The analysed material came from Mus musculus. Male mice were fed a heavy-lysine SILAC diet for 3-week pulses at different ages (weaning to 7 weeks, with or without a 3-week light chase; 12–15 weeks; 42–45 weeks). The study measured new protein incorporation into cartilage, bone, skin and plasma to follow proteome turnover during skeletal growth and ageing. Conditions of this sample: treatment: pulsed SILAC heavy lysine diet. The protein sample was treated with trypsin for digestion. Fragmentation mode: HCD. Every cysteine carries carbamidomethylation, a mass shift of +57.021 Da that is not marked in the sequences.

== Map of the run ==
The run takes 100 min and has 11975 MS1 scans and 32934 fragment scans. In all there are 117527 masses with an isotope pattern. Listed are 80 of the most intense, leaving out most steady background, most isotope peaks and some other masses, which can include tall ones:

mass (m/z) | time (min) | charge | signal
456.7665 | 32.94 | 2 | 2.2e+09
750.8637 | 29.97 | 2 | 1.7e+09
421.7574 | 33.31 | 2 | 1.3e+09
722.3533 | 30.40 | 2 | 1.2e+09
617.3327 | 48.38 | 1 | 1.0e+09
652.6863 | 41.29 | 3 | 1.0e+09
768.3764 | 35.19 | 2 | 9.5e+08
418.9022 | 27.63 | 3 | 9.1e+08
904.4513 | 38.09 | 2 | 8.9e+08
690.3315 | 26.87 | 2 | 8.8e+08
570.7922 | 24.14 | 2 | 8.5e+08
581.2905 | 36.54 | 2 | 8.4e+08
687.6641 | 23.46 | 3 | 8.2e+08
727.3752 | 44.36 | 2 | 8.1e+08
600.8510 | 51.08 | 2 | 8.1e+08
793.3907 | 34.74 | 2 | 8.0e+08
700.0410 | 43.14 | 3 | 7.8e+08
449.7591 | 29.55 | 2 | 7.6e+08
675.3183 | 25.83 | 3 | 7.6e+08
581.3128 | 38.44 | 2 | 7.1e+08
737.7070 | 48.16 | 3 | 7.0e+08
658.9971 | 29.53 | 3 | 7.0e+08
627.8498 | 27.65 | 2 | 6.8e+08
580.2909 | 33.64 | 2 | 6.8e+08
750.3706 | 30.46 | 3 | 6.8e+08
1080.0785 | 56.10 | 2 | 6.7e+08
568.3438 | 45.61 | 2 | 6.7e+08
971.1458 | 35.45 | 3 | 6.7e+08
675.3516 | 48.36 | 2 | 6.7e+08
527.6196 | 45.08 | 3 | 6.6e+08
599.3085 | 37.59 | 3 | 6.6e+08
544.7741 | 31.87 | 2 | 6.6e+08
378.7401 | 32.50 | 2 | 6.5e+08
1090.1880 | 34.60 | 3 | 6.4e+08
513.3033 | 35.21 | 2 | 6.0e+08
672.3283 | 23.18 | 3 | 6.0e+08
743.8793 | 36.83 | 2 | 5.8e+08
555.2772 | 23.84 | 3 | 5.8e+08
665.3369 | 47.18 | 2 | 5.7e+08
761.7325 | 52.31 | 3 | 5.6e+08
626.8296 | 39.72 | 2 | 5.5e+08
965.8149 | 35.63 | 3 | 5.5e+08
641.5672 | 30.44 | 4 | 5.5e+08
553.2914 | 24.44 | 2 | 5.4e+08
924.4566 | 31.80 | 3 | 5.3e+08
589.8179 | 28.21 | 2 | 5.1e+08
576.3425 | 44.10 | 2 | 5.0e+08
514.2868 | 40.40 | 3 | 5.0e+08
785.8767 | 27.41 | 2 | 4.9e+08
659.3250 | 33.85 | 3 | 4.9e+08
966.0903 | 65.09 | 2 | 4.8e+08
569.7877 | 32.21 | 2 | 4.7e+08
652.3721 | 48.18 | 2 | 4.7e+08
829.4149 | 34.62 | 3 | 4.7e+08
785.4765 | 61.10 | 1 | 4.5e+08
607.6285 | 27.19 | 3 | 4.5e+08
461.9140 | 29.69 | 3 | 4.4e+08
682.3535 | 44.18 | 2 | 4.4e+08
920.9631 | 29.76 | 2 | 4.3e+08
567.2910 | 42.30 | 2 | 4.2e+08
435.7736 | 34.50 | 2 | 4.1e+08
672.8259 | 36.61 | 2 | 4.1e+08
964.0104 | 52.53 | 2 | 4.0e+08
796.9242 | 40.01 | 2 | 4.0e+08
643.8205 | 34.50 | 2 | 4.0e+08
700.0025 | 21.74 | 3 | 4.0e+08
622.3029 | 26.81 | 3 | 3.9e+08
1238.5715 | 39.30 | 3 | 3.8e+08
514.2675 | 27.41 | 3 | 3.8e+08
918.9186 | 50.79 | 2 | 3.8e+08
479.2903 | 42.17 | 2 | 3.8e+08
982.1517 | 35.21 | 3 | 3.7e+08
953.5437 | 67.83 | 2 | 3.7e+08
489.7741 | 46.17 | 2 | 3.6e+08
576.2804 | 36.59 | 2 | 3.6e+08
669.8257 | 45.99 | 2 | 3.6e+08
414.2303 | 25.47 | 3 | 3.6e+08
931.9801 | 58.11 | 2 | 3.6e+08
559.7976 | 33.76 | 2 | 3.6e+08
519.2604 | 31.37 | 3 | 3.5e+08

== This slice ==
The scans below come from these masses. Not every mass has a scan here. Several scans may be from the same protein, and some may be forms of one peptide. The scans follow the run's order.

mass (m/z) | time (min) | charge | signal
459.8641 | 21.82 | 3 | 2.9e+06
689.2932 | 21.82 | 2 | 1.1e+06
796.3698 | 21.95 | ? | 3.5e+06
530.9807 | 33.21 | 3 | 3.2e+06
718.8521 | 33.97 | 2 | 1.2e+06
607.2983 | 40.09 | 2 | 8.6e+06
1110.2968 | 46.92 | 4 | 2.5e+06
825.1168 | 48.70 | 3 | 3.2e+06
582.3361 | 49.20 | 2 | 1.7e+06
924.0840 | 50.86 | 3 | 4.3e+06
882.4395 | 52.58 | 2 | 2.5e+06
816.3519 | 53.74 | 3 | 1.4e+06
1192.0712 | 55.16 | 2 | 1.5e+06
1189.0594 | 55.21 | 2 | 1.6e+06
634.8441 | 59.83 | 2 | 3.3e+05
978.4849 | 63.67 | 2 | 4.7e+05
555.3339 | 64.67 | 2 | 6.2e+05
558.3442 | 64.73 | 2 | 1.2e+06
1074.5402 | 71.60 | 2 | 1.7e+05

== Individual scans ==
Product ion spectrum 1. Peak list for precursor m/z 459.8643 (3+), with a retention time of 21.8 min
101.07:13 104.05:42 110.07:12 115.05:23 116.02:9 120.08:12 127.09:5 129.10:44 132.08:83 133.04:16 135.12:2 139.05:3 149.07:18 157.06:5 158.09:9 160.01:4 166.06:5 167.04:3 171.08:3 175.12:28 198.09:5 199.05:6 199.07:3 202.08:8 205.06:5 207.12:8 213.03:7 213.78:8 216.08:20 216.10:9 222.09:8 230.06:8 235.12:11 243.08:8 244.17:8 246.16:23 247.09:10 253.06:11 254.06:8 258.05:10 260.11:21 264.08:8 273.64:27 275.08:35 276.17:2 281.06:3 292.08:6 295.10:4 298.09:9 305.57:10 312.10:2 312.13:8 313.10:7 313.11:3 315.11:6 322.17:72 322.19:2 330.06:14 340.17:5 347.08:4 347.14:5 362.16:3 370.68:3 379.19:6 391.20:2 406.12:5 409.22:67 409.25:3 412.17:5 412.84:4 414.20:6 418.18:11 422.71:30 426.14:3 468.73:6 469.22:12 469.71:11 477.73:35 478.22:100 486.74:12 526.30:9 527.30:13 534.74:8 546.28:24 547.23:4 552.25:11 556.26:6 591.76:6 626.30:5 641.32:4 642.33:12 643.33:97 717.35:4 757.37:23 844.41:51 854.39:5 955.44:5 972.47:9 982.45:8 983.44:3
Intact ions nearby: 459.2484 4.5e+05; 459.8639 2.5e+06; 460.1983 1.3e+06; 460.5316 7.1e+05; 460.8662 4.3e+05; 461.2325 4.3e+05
Peaks accounted for: 175.12 is y1+ | 246.16 is y2+ | 409.22 is y3+ | 546.28 is y4+ | 273.64 is y4++ | 643.33 is y5+ | 322.17 is y5++ | 757.37 is y6+ | 379.19 is y6++ | 844.41 is y7+ | 422.71 is y7++ | 972.47 is y8+ | 486.74 is y8++ | 552.25 is y9++ | 275.08 is b2+ | 406.12 is b3+ | 158.09 is y1-NH3+ | 626.30 is y5-NH3+ | 370.68 is y6-NH3++ | 414.20 is y7-NH3++ | 955.44 is y8-NH3+ | 477.73 is y8-H2O++ | 478.22 is y8-NH3++ | 258.05 is b2-NH3+ | 247.09 is a2+ | 198.09 is int(QS-H2O) | 202.08 is int(SN) | 207.12 is int(PH-CO) | 216.10 is int(QS) | 235.12 is int(PH) | 260.11 is int(MQ) | 264.08 is int(CM-CO) | 292.08 is int(CM) | 347.14 is int(MQS) | 469.22 is int(PHYA) | 101.07 is imm(Q) | 104.05 is imm(M) | 110.07 is imm(H) | 133.04 is imm(C(cam))
Candidates:
#1 NCMQSNPHYAR, probability 0.99

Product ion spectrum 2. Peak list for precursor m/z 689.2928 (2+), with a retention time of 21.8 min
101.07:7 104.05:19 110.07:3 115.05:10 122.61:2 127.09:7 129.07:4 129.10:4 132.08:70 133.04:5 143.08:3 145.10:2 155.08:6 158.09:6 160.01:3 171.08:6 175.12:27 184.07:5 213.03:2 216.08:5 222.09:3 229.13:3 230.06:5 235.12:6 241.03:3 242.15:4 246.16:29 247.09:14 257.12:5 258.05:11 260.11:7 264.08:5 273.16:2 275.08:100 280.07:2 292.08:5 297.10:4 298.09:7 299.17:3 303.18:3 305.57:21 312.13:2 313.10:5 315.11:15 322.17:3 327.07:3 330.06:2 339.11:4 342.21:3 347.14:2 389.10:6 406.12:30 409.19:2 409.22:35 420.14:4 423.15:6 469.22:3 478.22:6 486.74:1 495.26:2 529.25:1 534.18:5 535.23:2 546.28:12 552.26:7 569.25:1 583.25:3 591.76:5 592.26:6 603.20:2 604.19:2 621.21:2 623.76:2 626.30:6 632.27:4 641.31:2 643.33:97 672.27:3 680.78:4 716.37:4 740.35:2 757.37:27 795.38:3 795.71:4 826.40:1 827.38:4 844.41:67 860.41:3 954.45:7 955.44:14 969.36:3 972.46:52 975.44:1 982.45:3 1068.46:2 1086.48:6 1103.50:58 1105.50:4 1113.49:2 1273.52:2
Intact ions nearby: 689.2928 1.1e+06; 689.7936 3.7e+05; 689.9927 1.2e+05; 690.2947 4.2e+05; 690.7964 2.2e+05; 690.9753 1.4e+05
Same neutral mass as scan 1, at another charge and at about the same time. Recurring here: that scan's y4+, y5+, y5++, y6+, y7+, y8+, y8++ and y9++.
Peaks accounted for: 175.12 is y1+ | 246.16 is y2+ | 409.22 is y3+ | 546.28 is y4+ | 643.33 is y5+ | 322.17 is y5++ | 757.37 is y6+ | 844.41 is y7+ | 972.46 is y8+ | 486.74 is y8++ | 1103.50 is y9+ | 552.26 is y9++ | 632.27 is y10++ | 275.08 is b2+ | 406.12 is b3+ | 534.18 is b4+ | 621.21 is b5+ | 969.36 is b8+ | 158.09 is y1-NH3+ | 229.13 is y2-NH3+ | 529.25 is y4-NH3+ | 626.30 is y5-NH3+ | 740.35 is y6-NH3+ | 826.40 is y7-H2O+ | 827.38 is y7-NH3+ | 954.45 is y8-H2O+ | 955.44 is y8-NH3+ | 478.22 is y8-NH3++ | 1086.48 is y9-NH3+ | 623.76 is y10-NH3++ | 258.05 is b2-NH3+ | 389.10 is b3-NH3+ | 603.20 is b5-H2O+ | 604.19 is b5-NH3+ | 247.09 is a2+ | 680.78 is parent-NH3++ | 235.12 is int(PH) | 260.11 is int(MQ) | 264.08 is int(CM-CO) | 292.08 is int(CM) | 347.14 is int(MQS) | 420.14 is int(CMQ) | 469.22 is int(PHYA) | 101.07 is imm(Q) | 104.05 is imm(M) | 110.07 is imm(H) | 133.04 is imm(C(cam))
Candidates:
#1 NCMQSNPHYAR, probability 0.99

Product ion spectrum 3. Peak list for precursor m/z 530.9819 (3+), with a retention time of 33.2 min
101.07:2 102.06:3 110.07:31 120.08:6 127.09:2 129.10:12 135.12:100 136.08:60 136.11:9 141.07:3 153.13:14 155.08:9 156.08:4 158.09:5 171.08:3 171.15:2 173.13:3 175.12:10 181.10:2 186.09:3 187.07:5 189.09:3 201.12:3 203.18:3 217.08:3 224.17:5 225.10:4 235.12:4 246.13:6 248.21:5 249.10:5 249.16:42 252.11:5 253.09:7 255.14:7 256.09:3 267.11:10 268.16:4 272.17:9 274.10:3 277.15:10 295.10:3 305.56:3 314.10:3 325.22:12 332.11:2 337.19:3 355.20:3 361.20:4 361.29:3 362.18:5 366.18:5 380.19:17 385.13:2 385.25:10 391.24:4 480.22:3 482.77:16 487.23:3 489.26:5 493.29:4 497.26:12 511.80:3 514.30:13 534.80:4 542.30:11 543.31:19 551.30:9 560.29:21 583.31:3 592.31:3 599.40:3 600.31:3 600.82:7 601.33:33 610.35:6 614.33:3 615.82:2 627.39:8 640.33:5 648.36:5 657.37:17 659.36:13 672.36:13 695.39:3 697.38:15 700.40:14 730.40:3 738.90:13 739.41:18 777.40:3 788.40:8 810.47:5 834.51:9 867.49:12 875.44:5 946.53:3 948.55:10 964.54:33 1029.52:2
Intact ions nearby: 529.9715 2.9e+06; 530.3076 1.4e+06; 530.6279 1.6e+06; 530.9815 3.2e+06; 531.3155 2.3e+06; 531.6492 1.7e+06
Peaks accounted for: 153.13 is y1+ | 224.17 is y2+ | 325.22 is y3+ | 497.26 is y5+ | 610.35 is y6+ | 697.38 is y7+ | 810.47 is y8+ | 867.49 is y9+ | 964.54 is y10+ | 482.77 is y10++ | 551.30 is y11++ | 615.82 is y12++ | 672.36 is y13++ | 493.29 is y14+++ | 248.21 is b2+ | 361.29 is b3+ | 627.39 is b5+ | 391.24 is b7++ | 135.12 is y1-H2O+ | 136.11 is y1-NH3+ | 946.53 is y10-H2O+ | 542.30 is y11-H2O++ | 599.40 is a5+ | 256.09 is int(GDT-H2O) | 268.16 is int(PGL) | 274.10 is int(GDT) | 355.20 is int(PGLS) | 362.18 is int(IEH-H2O) | 380.19 is int(IEH) | 514.30 is int(K(+6)IEH) | 102.06 is imm(E) | 110.07 is imm(H)
Candidates:
#1 IK(+6)IEHPGLSIGDTAK(+6), probability 0.99

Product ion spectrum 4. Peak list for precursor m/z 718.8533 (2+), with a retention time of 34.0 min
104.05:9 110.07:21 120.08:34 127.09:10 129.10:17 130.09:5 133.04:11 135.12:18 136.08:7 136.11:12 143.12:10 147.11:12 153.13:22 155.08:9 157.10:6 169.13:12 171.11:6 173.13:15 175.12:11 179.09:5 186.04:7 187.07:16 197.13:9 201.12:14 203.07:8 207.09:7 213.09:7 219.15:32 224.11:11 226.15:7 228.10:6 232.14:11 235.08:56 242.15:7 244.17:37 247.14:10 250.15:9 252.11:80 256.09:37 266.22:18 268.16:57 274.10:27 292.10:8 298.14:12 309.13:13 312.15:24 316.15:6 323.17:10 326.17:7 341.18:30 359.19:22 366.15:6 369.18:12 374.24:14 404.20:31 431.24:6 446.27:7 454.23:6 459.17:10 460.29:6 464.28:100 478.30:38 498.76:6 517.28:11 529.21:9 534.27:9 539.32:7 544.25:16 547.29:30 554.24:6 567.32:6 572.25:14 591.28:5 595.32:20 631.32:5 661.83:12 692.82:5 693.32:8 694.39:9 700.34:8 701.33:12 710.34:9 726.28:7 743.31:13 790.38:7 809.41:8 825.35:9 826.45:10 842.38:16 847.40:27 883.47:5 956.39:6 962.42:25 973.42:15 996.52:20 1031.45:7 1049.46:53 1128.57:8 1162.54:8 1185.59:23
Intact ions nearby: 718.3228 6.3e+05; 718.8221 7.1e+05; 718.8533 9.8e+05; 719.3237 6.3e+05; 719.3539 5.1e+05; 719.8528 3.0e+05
Peaks accounted for: 153.13 is y1+ | 268.16 is y2+ | 464.28 is y4+ | 595.32 is y5+ | 694.39 is y6+ | 809.41 is y7+ | 1128.57 is y10+ | 1185.59 is y11+ | 661.83 is y12++ | 252.11 is b2+ | 309.13 is b3+ | 366.15 is b4+ | 529.21 is b5+ | 743.31 is b7+ | 842.38 is b8+ | 973.42 is b9+ | 135.12 is y1-H2O+ | 136.11 is y1-NH3+ | 250.15 is y2-H2O+ | 446.27 is y4-H2O+ | 235.08 is b2-NH3+ | 292.10 is b3-NH3+ | 726.28 is b7-NH3+ | 825.35 is b8-NH3+ | 956.39 is b9-NH3+ | 224.11 is a2+ | 710.34 is parent-NH3++ | 312.15 is int(PVD) | 104.05 is imm(M) | 110.07 is imm(H) | 136.08 is imm(Y)
Candidates:
#1 NHGGYVDVMPVDK(+6), probability 0.99

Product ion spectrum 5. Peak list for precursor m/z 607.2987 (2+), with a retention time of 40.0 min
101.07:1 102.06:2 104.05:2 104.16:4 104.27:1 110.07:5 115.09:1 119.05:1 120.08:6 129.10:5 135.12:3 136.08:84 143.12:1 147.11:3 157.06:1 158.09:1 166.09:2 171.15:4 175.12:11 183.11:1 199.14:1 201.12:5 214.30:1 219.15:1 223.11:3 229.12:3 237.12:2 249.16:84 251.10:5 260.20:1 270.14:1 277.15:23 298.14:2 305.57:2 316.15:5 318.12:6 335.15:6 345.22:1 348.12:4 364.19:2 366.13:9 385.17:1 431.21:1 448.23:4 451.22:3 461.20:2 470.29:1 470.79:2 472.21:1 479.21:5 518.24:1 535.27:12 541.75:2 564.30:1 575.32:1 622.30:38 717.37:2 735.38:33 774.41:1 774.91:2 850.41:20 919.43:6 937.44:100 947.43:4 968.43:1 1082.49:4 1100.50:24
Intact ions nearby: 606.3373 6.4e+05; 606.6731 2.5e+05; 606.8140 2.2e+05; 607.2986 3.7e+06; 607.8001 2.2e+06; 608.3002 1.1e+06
Peaks accounted for: 175.12 is y1+ | 335.15 is y2+ | 448.23 is y3+ | 535.27 is y4+ | 622.30 is y5+ | 735.38 is y6+ | 850.41 is y7+ | 937.44 is y8+ | 1100.50 is y9+ | 277.15 is b2+ | 364.19 is b3+ | 479.21 is b4+ | 158.09 is y1-NH3+ | 318.12 is y2-NH3+ | 431.21 is y3-NH3+ | 518.24 is y4-NH3+ | 717.37 is y6-H2O+ | 919.43 is y8-H2O+ | 1082.49 is y9-H2O+ | 541.75 is y9-H2O++ | 461.20 is b4-H2O+ | 249.16 is a2+ | 451.22 is a4+ | 183.11 is int(LS-H2O) | 201.12 is int(LS) | 223.11 is int(YS-CO) | 229.12 is int(DL) | 251.10 is int(YS) | 298.14 is int(SDL-H2O) | 316.15 is int(SDL) | 348.12 is int(YSD-H2O) | 366.13 is int(YSD) | 136.08 is imm(Y)
Candidates:
#1 IYSDLSSICR, probability 0.99

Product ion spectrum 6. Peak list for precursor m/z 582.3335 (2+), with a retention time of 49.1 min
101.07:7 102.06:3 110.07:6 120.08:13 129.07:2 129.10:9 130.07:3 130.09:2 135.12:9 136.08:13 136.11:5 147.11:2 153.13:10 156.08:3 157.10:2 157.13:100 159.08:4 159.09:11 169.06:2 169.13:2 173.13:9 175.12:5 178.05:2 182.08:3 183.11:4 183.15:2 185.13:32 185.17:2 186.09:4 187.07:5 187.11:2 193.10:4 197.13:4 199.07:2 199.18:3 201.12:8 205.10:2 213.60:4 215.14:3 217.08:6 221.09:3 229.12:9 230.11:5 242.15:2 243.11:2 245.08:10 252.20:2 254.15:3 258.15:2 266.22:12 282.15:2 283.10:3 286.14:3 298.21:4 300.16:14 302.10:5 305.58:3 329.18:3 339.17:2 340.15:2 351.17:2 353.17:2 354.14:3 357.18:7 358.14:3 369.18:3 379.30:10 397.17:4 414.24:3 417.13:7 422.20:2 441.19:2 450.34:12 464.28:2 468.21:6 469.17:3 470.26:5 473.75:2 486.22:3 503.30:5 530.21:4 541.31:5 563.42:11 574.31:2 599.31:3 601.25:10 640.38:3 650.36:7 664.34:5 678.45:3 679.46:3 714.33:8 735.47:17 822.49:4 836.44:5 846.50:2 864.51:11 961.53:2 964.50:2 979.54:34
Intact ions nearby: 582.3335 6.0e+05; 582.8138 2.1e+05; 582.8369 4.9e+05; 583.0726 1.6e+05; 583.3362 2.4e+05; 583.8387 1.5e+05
Peaks accounted for: 153.13 is y1+ | 266.22 is y2+ | 379.30 is y3+ | 450.34 is y4+ | 563.42 is y5+ | 678.45 is y6+ | 735.47 is y7+ | 864.51 is y8+ | 979.54 is y9+ | 185.13 is b2+ | 300.16 is b3+ | 486.22 is b5+ | 601.25 is b6+ | 714.33 is b7+ | 135.12 is y1-H2O+ | 136.11 is y1-NH3+ | 846.50 is y8-H2O+ | 961.53 is y9-H2O+ | 282.15 is b3-H2O+ | 468.21 is b5-H2O+ | 157.13 is a2+ | 159.08 is int(EG-CO) | 169.06 is int(EG-H2O) | 187.07 is int(EG) | 201.12 is int(LD-CO) | 217.08 is int(DE-CO) | 229.12 is int(LD) | 245.08 is int(DE) | 286.14 is int(GDI) | 298.21 is int(IAL) | 302.10 is int(DEG) | 357.18 is int(GDIA) | 417.13 is int(DEGD) | 102.06 is imm(E)
Candidates:
#1 ALDEGDIALLK(+6), probability 0.99

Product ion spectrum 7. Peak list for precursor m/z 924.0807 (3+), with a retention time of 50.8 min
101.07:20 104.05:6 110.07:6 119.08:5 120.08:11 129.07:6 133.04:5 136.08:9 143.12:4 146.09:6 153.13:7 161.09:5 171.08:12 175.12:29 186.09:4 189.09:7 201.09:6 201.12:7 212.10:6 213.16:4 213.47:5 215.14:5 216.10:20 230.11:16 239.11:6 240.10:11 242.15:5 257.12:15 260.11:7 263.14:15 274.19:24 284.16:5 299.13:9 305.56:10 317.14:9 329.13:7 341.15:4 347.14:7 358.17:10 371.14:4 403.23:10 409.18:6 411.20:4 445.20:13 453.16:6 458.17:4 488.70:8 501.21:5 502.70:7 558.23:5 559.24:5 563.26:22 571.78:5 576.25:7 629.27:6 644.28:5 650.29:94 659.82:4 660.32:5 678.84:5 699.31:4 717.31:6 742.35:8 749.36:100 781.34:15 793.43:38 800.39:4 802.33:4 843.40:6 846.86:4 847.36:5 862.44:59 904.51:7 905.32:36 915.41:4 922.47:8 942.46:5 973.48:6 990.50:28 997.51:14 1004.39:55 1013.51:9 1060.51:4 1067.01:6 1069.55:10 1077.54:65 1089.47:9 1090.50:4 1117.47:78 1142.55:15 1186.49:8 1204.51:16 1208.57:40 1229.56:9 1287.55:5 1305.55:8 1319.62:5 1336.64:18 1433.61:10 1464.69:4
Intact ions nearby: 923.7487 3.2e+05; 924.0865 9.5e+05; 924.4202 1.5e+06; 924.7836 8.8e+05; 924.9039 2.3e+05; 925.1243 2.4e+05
Peaks accounted for: 175.12 is y1+ | 274.19 is y2+ | 403.23 is y3+ | 563.26 is y4+ | 650.29 is y5+ | 749.36 is y6+ | 862.44 is y7+ | 990.50 is y8+ | 1077.54 is y9+ | 1208.57 is y10+ | 1336.64 is y11+ | 1464.69 is y12+ | 905.32 is b8+ | 453.16 is b8++ | 1004.39 is b9+ | 502.70 is b9++ | 1117.47 is b10+ | 559.24 is b10++ | 1204.51 is b11+ | 1305.55 is b12+ | 1433.61 is b13+ | 717.31 is b13++ | 781.34 is b14++ | 846.86 is b15++ | 973.48 is y8-NH3+ | 1060.51 is y9-NH3+ | 1319.62 is y11-NH3+ | 659.82 is y11-H2O++ | 1186.49 is b11-H2O+ | 1287.55 is b12-H2O+ | 644.28 is b12-H2O++ | 1089.47 is a10+ | 161.09 is int(ST-CO) | 171.08 is int(ST-H2O) | 189.09 is int(ST) | 201.12 is int(IS) | 212.10 is int(TQ-H2O) | 213.16 is int(VI) | 216.10 is int(SQ) | 230.11 is int(TQ) | 242.15 is int(QI) | 257.12 is int(QQ) | 260.11 is int(QM) | 299.13 is int(STQ-H2O) | 317.14 is int(STQ) | 329.13 is int(QMS-H2O) | 347.14 is int(QMS) | 358.17 is int(TQQ) | 445.20 is int(STQQ) | 501.21 is int(DRND) | 101.07 is imm(Q) | 104.05 is imm(M) | 133.04 is imm(C(cam)) | 660.32 is y11-H2O++ M+1 | 847.36 is b15++ M+1
Candidates:
#1 SDDSDRNDVISTQQMSQIVSCEVR picked at isotope +1, probability 0.90

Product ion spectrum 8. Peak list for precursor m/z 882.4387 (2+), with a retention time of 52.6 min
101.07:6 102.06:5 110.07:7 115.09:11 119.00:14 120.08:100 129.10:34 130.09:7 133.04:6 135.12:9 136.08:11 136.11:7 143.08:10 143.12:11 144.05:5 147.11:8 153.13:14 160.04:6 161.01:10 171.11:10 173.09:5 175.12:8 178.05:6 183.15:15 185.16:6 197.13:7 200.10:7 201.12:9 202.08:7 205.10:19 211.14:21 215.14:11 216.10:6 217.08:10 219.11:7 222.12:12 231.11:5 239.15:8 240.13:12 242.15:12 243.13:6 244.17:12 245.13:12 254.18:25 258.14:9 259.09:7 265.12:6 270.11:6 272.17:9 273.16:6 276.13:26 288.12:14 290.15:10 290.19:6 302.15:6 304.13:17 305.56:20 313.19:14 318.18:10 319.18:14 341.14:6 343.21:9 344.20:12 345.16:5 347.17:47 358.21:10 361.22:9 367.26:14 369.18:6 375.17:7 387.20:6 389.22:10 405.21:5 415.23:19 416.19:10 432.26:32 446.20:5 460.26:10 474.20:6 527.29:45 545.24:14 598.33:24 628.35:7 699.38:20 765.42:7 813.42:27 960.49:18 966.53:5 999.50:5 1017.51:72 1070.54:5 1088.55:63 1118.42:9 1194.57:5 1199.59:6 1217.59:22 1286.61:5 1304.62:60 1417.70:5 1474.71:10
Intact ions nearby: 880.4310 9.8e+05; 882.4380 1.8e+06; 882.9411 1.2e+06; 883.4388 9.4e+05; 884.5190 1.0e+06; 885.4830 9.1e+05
Peaks accounted for: 153.13 is y1+ | 254.18 is y2+ | 367.26 is y3+ | 527.29 is y4+ | 598.33 is y5+ | 699.38 is y6+ | 813.42 is y7+ | 960.49 is y8+ | 1017.51 is y9+ | 1088.55 is y10+ | 1217.59 is y11+ | 1304.62 is y12+ | 1417.70 is y13+ | 1474.71 is y14+ | 143.08 is b2+ | 290.15 is b3+ | 347.17 is b4+ | 460.26 is b5+ | 135.12 is y1-H2O+ | 136.11 is y1-NH3+ | 999.50 is y9-H2O+ | 1070.54 is y10-H2O+ | 1199.59 is y11-H2O+ | 1286.61 is y12-H2O+ | 115.09 is a2+ | 319.18 is a4+ | 432.26 is a5+ | 143.12 is int(GL-CO) | 171.11 is int(GL) | 173.09 is int(TA) | 197.13 is int(LT-H2O) | 201.12 is int(LS) | 205.10 is int(FG) | 215.14 is int(LT) | 216.10 is int(NT) | 217.08 is int(SE) | 219.11 is int(AF) | 240.13 is int(GLS-H2O) | 258.14 is int(GLS) | 270.11 is int(SEA-H2O) | 276.13 is int(AFG) | 288.12 is int(SEA) | 318.18 is int(FGL) | 345.16 is int(ACL) | 375.17 is int(CLT) | 389.22 is int(AFGL) | 405.21 is int(FGLS) | 446.20 is int(TACL) | 102.06 is imm(E) | 120.08 is imm(F) | 133.04 is imm(C(cam))
Candidates:
#1 AAFGLSEAGFNTACLTK(+6), probability 0.99

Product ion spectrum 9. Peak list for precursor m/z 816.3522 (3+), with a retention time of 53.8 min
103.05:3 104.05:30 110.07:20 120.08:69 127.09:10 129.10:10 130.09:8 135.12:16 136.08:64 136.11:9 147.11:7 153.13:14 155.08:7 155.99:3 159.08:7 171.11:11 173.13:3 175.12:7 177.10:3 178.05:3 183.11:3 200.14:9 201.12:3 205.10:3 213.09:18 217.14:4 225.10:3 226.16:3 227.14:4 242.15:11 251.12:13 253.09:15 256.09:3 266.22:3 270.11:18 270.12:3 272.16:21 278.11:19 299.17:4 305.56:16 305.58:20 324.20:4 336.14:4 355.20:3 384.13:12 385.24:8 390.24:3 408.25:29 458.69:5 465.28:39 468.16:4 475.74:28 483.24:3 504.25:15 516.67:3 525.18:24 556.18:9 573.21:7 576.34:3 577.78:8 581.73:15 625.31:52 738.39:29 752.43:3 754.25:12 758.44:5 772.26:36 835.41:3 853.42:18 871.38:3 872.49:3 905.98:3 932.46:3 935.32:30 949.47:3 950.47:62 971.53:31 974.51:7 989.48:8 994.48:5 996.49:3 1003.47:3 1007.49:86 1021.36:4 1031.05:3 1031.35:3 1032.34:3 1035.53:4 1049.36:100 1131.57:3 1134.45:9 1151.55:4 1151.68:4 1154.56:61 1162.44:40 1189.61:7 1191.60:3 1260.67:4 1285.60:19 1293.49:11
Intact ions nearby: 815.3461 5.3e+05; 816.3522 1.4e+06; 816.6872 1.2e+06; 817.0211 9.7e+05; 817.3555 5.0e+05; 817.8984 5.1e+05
Peaks accounted for: 153.13 is y1+ | 408.25 is y4+ | 465.28 is y5+ | 625.31 is y6+ | 738.39 is y7+ | 853.42 is y8+ | 950.47 is y9+ | 475.74 is y9++ | 1007.49 is y10+ | 504.25 is y10++ | 1154.56 is y11+ | 577.78 is y11++ | 1285.60 is y12+ | 384.13 is b3+ | 556.18 is b5+ | 772.26 is b7+ | 935.32 is b8+ | 468.16 is b8++ | 1049.36 is b9+ | 525.18 is b9++ | 1162.44 is b10+ | 581.73 is b10++ | 1293.49 is b11+ | 135.12 is y1-H2O+ | 136.11 is y1-NH3+ | 390.24 is y4-H2O+ | 932.46 is y9-H2O+ | 989.48 is y10-H2O+ | 754.25 is b7-H2O+ | 1031.35 is b9-H2O+ | 1032.34 is b9-NH3+ | 516.67 is b9-NH3++ | 573.21 is b10-NH3++ | 1021.36 is a9+ | 1134.45 is a10+ | 127.09 is int(GP-CO) | 155.08 is int(GP) | 159.08 is int(GT) | 177.10 is int(FG-CO) | 205.10 is int(FG) | 213.09 is int(PD) | 270.11 is int(GPD) | 278.11 is int(YN) | 336.14 is int(MFG) | 104.05 is imm(M) | 110.07 is imm(H) | 120.08 is imm(F) | 136.08 is imm(Y)
Candidates:
#1 DMHGDSEYNIMFGPDICGPGTK(+6), probability 0.99

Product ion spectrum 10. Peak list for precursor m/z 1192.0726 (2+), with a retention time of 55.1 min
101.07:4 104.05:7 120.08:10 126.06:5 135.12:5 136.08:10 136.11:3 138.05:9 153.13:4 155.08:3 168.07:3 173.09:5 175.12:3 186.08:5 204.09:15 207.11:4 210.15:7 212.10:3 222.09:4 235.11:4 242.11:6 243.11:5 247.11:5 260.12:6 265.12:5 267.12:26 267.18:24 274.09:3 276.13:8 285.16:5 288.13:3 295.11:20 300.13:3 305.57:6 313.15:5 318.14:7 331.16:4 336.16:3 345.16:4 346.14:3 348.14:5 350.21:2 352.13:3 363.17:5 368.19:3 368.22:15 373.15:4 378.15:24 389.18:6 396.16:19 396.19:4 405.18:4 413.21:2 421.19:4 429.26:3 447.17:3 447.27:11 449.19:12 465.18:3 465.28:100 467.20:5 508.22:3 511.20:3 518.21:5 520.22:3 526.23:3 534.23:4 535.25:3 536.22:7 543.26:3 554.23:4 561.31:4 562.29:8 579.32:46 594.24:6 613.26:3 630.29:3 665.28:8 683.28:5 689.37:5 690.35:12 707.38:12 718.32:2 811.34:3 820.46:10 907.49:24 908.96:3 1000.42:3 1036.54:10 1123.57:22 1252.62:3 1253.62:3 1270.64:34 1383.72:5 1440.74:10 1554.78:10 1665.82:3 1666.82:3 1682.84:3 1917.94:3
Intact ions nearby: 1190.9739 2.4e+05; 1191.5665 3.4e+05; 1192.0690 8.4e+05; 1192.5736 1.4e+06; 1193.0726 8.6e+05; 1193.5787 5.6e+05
Peaks accounted for: 153.13 is y1+ | 210.15 is y2+ | 267.18 is y3+ | 368.22 is y4+ | 465.28 is y5+ | 579.32 is y6+ | 707.38 is y7+ | 820.46 is y8+ | 907.49 is y9+ | 1036.54 is y10+ | 1123.57 is y11+ | 562.29 is y11++ | 1270.64 is y12+ | 1383.72 is y13+ | 1440.74 is y14+ | 1554.78 is y15+ | 1682.84 is y16+ | 295.11 is b2+ | 396.16 is b3+ | 467.20 is b4+ | 554.23 is b5+ | 1000.42 is b9+ | 135.12 is y1-H2O+ | 136.11 is y1-NH3+ | 350.21 is y4-H2O+ | 447.27 is y5-H2O+ | 561.31 is y6-H2O+ | 689.37 is y7-H2O+ | 690.35 is y7-NH3+ | 1252.62 is y12-H2O+ | 1253.62 is y12-NH3+ | 1665.82 is y16-NH3+ | 378.15 is b3-H2O+ | 449.19 is b4-H2O+ | 536.22 is b5-H2O+ | 683.28 is b6-H2O+ | 811.34 is b7-H2O+ | 267.12 is a2+ | 526.23 is a5+ | 155.08 is int(TA-H2O) | 173.09 is int(TA) | 207.11 is int(SF-CO) | 212.10 is int(NP) | 235.11 is int(SF) | 242.11 is int(TAS-H2O) | 243.11 is int(QN) | 247.11 is int(YT-H2O) | 260.12 is int(TAS) | 265.12 is int(YT) | 276.13 is int(FQ) | 285.16 is int(NGI) | 300.13 is int(QNG) | 313.15 is int(NPT) | 318.14 is int(YTA-H2O) | 336.16 is int(YTA) | 345.16 is int(SFQ-H2O) | 363.17 is int(SFQ) | 413.21 is int(QNGI) | 101.07 is imm(Q) | 104.05 is imm(M) | 120.08 is imm(F) | 136.08 is imm(Y) | 1666.82 is y16-NH3+ M+1
Candidates:
#1 MYTASFQNGIFSESLQNPTGGK(+6), probability 0.99

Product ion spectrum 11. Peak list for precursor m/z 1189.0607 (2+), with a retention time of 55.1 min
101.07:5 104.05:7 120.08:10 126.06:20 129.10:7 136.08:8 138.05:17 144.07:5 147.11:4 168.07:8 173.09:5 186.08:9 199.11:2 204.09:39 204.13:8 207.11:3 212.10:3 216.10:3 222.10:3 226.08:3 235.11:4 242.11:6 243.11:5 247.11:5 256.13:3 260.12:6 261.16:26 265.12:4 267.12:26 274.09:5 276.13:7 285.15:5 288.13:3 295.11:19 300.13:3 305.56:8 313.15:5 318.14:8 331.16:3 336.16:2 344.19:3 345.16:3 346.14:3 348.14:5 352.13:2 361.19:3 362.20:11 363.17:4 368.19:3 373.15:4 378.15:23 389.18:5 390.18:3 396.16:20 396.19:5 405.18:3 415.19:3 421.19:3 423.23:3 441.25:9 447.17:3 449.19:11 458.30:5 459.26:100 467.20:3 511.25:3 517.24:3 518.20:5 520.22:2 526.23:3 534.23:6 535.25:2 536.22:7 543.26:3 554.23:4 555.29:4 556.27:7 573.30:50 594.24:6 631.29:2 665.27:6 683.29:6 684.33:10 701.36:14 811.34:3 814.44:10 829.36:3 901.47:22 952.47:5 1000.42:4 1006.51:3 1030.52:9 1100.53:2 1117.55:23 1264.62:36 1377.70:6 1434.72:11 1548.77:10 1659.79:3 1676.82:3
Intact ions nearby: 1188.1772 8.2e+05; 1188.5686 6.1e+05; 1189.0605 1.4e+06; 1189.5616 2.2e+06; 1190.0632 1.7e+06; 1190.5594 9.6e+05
Relative to scan 10, the neutral mass is about 6.02 Da lighter. Shared peaks include scan 10's b2+, b3+, b4+, b5+ and b9+. Moved by the same mass: that scan's y1+ to 147.11, y2+ to 204.13, y3+ to 261.16, y4+ to 362.20, y5+ to 459.26.
Peaks accounted for: 147.11 is y1+ | 204.13 is y2+ | 261.16 is y3+ | 362.20 is y4+ | 459.26 is y5+ | 573.30 is y6+ | 701.36 is y7+ | 814.44 is y8+ | 901.47 is y9+ | 1030.52 is y10+ | 1117.55 is y11+ | 1264.62 is y12+ | 1377.70 is y13+ | 1434.72 is y14+ | 1548.77 is y15+ | 1676.82 is y16+ | 295.11 is b2+ | 396.16 is b3+ | 467.20 is b4+ | 554.23 is b5+ | 829.36 is b7+ | 1000.42 is b9+ | 129.10 is y1-H2O+ | 344.19 is y4-H2O+ | 441.25 is y5-H2O+ | 555.29 is y6-H2O+ | 556.27 is y6-NH3+ | 684.33 is y7-NH3+ | 1100.53 is y11-NH3+ | 1659.79 is y16-NH3+ | 378.15 is b3-H2O+ | 449.19 is b4-H2O+ | 536.22 is b5-H2O+ | 683.29 is b6-H2O+ | 811.34 is b7-H2O+ | 267.12 is a2+ | 526.23 is a5+ | 173.09 is int(TA) | 199.11 is int(PT) | 207.11 is int(SF-CO) | 212.10 is int(NP) | 216.10 is int(TGG) | 235.11 is int(SF) | 242.11 is int(TAS-H2O) | 243.11 is int(QN) | 247.11 is int(YT-H2O) | 256.13 is int(PTG) | 260.12 is int(TAS) | 265.12 is int(YT) | 276.13 is int(FQ) | 285.15 is int(NGI) | 300.13 is int(QNG) | 313.15 is int(NPT) | 318.14 is int(YTA-H2O) | 336.16 is int(YTA) | 345.16 is int(SFQ-H2O) | 363.17 is int(SFQ) | 390.18 is int(FQN) | 101.07 is imm(Q) | 104.05 is imm(M) | 120.08 is imm(F) | 136.08 is imm(Y)
Candidates:
#1 MYTASFQNGIFSESLQNPTGGK, probability 0.99

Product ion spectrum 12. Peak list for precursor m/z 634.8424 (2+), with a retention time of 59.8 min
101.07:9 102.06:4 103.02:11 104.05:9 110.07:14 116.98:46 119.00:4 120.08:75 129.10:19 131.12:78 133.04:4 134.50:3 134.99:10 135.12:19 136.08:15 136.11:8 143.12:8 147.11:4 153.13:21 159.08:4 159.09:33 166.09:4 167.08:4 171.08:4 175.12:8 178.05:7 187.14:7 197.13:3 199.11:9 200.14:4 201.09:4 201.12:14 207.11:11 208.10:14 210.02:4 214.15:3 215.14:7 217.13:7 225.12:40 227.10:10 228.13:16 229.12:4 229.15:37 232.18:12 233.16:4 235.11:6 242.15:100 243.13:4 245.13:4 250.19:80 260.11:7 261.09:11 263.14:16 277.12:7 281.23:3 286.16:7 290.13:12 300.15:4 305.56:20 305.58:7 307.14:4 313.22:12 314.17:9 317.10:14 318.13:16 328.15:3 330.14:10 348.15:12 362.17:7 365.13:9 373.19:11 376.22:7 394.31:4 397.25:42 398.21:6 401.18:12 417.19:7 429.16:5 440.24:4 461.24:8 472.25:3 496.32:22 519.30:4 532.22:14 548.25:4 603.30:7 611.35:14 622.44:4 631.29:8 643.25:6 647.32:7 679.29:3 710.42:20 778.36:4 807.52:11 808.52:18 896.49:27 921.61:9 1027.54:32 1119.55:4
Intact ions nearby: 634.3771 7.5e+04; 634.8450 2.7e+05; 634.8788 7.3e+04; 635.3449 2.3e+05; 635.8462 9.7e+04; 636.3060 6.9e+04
Peaks accounted for: 153.13 is y1+ | 250.19 is y2+ | 397.25 is y3+ | 496.32 is y4+ | 611.35 is y5+ | 710.42 is y6+ | 896.49 is y7+ | 1027.54 is y8+ | 242.15 is b2+ | 373.19 is b3+ | 135.12 is y1-H2O+ | 136.11 is y1-NH3+ | 232.18 is y2-H2O+ | 440.24 is y7-NH3++ | 225.12 is b2-NH3+ | 214.15 is a2+ | 217.13 is int(FP-CO) | 245.13 is int(FP) | 260.11 is int(QM) | 286.16 is int(WV) | 290.13 is int(MW-CO) | 314.17 is int(VDV) | 318.13 is int(MW) | 362.17 is int(DVF) | 401.18 is int(WVD) | 417.19 is int(MWV) | 461.24 is int(VDVF) | 532.22 is int(MWVD) | 101.07 is imm(Q) | 104.05 is imm(M) | 120.08 is imm(F) | 159.09 is imm(W)
Candidates:
#1 LQMWVDVFPK(+6), probability 0.99

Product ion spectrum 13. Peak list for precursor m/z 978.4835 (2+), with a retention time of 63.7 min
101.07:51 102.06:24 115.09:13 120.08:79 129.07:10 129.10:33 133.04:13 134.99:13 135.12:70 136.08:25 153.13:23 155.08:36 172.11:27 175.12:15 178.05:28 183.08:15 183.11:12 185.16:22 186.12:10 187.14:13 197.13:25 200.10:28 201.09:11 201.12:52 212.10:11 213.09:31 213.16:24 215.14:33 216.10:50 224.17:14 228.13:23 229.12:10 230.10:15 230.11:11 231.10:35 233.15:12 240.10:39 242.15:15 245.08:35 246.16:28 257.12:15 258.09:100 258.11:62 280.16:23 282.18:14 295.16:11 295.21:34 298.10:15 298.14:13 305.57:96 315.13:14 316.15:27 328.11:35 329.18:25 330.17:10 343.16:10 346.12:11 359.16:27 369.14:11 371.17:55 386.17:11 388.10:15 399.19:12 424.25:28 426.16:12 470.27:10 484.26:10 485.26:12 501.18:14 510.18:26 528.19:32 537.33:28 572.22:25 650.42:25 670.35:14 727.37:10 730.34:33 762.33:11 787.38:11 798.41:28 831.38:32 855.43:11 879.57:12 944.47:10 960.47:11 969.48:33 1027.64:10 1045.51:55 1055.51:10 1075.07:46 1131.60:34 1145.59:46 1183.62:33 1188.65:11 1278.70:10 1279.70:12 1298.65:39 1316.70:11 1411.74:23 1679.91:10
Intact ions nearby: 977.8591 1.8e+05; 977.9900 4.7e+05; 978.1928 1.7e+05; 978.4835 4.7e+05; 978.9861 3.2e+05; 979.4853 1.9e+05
Peaks accounted for: 153.13 is y1+ | 224.17 is y2+ | 295.21 is y3+ | 424.25 is y4+ | 537.33 is y5+ | 650.42 is y6+ | 1183.62 is y10+ | 1298.65 is y11+ | 1411.74 is y12+ | 200.10 is b2+ | 315.13 is b3+ | 135.12 is y1-H2O+ | 183.08 is b2-NH3+ | 298.10 is b3-NH3+ | 426.16 is b4-H2O+ | 528.19 is b5-NH3+ | 101.07 is a1+ | 172.11 is a2+ | 969.48 is parent-H2O++ | 328.11 is int(DET-H2O) | 330.17 is int(TLD) | 346.12 is int(DET) | 102.06 is imm(E) | 120.08 is imm(F)
Candidates:
#1 QADETLDFEEQILEAAK(+6), probability 0.99

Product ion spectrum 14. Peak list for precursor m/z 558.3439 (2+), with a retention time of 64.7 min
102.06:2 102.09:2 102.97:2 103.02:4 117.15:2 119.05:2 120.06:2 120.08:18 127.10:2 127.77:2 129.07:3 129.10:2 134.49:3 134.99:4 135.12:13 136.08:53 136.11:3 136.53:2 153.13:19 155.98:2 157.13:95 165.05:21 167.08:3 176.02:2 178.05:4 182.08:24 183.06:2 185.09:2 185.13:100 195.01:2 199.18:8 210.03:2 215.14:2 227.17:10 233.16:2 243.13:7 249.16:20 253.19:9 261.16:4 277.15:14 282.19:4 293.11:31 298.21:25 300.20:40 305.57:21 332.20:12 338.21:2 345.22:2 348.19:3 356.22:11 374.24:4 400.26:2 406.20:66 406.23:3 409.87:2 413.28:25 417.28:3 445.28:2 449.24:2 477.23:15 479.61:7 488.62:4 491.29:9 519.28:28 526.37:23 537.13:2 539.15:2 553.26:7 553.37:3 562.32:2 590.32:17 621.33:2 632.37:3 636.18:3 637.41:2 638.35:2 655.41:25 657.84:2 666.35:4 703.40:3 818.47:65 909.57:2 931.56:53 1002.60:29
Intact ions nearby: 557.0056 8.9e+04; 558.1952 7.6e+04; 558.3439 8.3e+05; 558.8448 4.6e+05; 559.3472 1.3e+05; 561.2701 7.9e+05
Peaks accounted for: 153.13 is y1+ | 300.20 is y2+ | 413.28 is y3+ | 526.37 is y4+ | 655.41 is y5+ | 818.47 is y6+ | 931.56 is y7+ | 1002.60 is y8+ | 185.13 is b2+ | 298.21 is b3+ | 590.32 is b5+ | 703.40 is b6+ | 135.12 is y1-H2O+ | 136.11 is y1-NH3+ | 282.19 is y2-H2O+ | 637.41 is y5-H2O+ | 157.13 is a2+ | 562.32 is a5+ | 199.18 is int(LL-CO) | 215.14 is int(EL-CO) | 227.17 is int(LL) | 233.16 is int(LF-CO) | 243.13 is int(EL) | 249.16 is int(IY-CO) | 261.16 is int(LF) | 277.15 is int(IY) | 293.11 is int(YE) | 338.21 is int(ELL-H2O) | 348.19 is int(AIY) | 356.22 is int(ELL) | 374.24 is int(LLF) | 406.20 is int(IYE) | 477.23 is int(AIYE) | 519.28 is int(IYEL) | 102.06 is imm(E) | 120.08 is imm(F) | 136.08 is imm(Y)
Candidates:
#1 IAIYELLFK(+6), probability 0.99

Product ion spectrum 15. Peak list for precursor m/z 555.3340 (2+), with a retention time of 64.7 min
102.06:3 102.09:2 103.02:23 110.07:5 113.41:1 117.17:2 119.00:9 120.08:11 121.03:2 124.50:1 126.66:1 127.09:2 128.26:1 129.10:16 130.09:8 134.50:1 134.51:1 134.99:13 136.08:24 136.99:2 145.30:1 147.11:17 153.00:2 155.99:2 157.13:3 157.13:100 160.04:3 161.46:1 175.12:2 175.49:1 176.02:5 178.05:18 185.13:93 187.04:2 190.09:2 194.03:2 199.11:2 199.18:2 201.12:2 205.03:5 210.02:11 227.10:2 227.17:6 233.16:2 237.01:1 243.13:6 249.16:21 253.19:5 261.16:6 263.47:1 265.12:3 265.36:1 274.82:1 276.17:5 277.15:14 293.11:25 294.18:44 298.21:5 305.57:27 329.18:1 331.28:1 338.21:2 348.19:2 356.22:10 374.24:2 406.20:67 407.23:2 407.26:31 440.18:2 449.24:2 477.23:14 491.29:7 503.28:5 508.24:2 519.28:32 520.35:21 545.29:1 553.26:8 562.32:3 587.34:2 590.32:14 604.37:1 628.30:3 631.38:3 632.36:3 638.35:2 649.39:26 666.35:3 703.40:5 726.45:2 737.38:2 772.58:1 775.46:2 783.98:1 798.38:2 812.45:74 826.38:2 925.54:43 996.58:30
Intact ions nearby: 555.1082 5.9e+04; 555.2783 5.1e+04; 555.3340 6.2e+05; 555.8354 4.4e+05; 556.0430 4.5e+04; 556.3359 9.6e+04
Compared with scan 14, this peptide measures about 6.02 Da lighter. Shared peaks include that scan's b2+, b3+, b5+ and b6+. Shifted by that mass: that scan's y1+ to 147.11, y2+ to 294.18, y3+ to 407.26, y4+ to 520.35, y5+ to 649.39.
Peaks accounted for: 147.11 is y1+ | 294.18 is y2+ | 407.26 is y3+ | 520.35 is y4+ | 649.39 is y5+ | 812.45 is y6+ | 925.54 is y7+ | 996.58 is y8+ | 185.13 is b2+ | 298.21 is b3+ | 590.32 is b5+ | 703.40 is b6+ | 129.10 is y1-H2O+ | 130.09 is y1-NH3+ | 276.17 is y2-H2O+ | 277.15 is y2-NH3+ | 631.38 is y5-H2O+ | 632.36 is y5-NH3+ | 157.13 is a2+ | 562.32 is a5+ | 199.18 is int(LL-CO) | 227.17 is int(LL) | 233.16 is int(LF-CO) | 243.13 is int(EL) | 261.16 is int(LF) | 265.12 is int(YE-CO) | 293.11 is int(YE) | 338.21 is int(ELL-H2O) | 348.19 is int(AIY) | 356.22 is int(ELL) | 374.24 is int(LLF) | 406.20 is int(IYE) | 477.23 is int(AIYE) | 503.28 is int(ELLF) | 519.28 is int(IYEL) | 102.06 is imm(E) | 120.08 is imm(F) | 136.08 is imm(Y)
Candidates:
#1 IAIYELLFK, probability 0.99

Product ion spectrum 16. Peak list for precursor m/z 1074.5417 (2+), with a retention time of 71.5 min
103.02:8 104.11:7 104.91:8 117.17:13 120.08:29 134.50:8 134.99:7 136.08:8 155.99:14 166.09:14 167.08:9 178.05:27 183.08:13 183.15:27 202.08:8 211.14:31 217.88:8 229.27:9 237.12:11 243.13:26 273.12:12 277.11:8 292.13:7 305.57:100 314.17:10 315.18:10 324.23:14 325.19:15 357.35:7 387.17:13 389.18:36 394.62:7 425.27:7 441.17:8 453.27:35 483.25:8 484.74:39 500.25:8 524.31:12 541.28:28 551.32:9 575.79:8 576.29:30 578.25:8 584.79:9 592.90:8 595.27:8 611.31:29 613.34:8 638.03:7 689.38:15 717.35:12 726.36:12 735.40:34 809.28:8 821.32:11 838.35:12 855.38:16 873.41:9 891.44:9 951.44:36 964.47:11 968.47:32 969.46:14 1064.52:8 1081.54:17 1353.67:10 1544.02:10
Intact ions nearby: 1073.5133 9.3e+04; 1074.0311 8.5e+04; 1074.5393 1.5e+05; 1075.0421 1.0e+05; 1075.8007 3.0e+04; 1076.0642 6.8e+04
Peaks accounted for: nothing assigned
Candidates: no peptide assigned

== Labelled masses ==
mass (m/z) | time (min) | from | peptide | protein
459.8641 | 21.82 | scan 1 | NCMQSNPHYAR | Crispld1
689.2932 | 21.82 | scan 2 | NCMQSNPHYAR | Crispld1
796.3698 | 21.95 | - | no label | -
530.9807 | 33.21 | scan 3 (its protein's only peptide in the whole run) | IK(+6)IEHPGLSIGDTAK(+6) | Hmgb2 (rests on one peptide)
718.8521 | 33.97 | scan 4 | NHGGYVDVMPVDK(+6) | Crispld1
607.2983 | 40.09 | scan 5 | IYSDLSSICR | Crispld1
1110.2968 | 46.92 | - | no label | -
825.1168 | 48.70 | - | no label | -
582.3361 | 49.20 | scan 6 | ALDEGDIALLK(+6) | Psmc2
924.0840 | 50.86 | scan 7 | SDDSDRNDVISTQQMSQIVSCEVR picked at isotope +1 | Crispld1
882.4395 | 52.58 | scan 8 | AAFGLSEAGFNTACLTK(+6) | Sdha
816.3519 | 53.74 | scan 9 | DMHGDSEYNIMFGPDICGPGTK(+6) | Calr
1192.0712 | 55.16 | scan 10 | MYTASFQNGIFSESLQNPTGGK(+6) | Crispld1
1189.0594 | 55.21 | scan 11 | MYTASFQNGIFSESLQNPTGGK | Crispld1
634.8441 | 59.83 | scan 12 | LQMWVDVFPK(+6) | Myof
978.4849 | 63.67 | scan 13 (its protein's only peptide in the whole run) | QADETLDFEEQILEAAK(+6) | Tln2 (rests on one peptide)
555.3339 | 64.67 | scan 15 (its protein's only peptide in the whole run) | IAIYELLFK | Rps10 (rests on one peptide)
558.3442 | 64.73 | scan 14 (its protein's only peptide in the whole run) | IAIYELLFK(+6) | Rps10 (rests on one peptide)
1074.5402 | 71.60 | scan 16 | no label | -

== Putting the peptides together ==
- Scans 1, 2, 4, 5, 7, 10 and 11: 5 peptides of Cysteine-rich secretory protein LCCL domain-containing 1 (Crispld1, Q8CGD2). These scans cover residues 275-298, 421-431, 437-446, 456-468 and 471-492 of its 500 residues.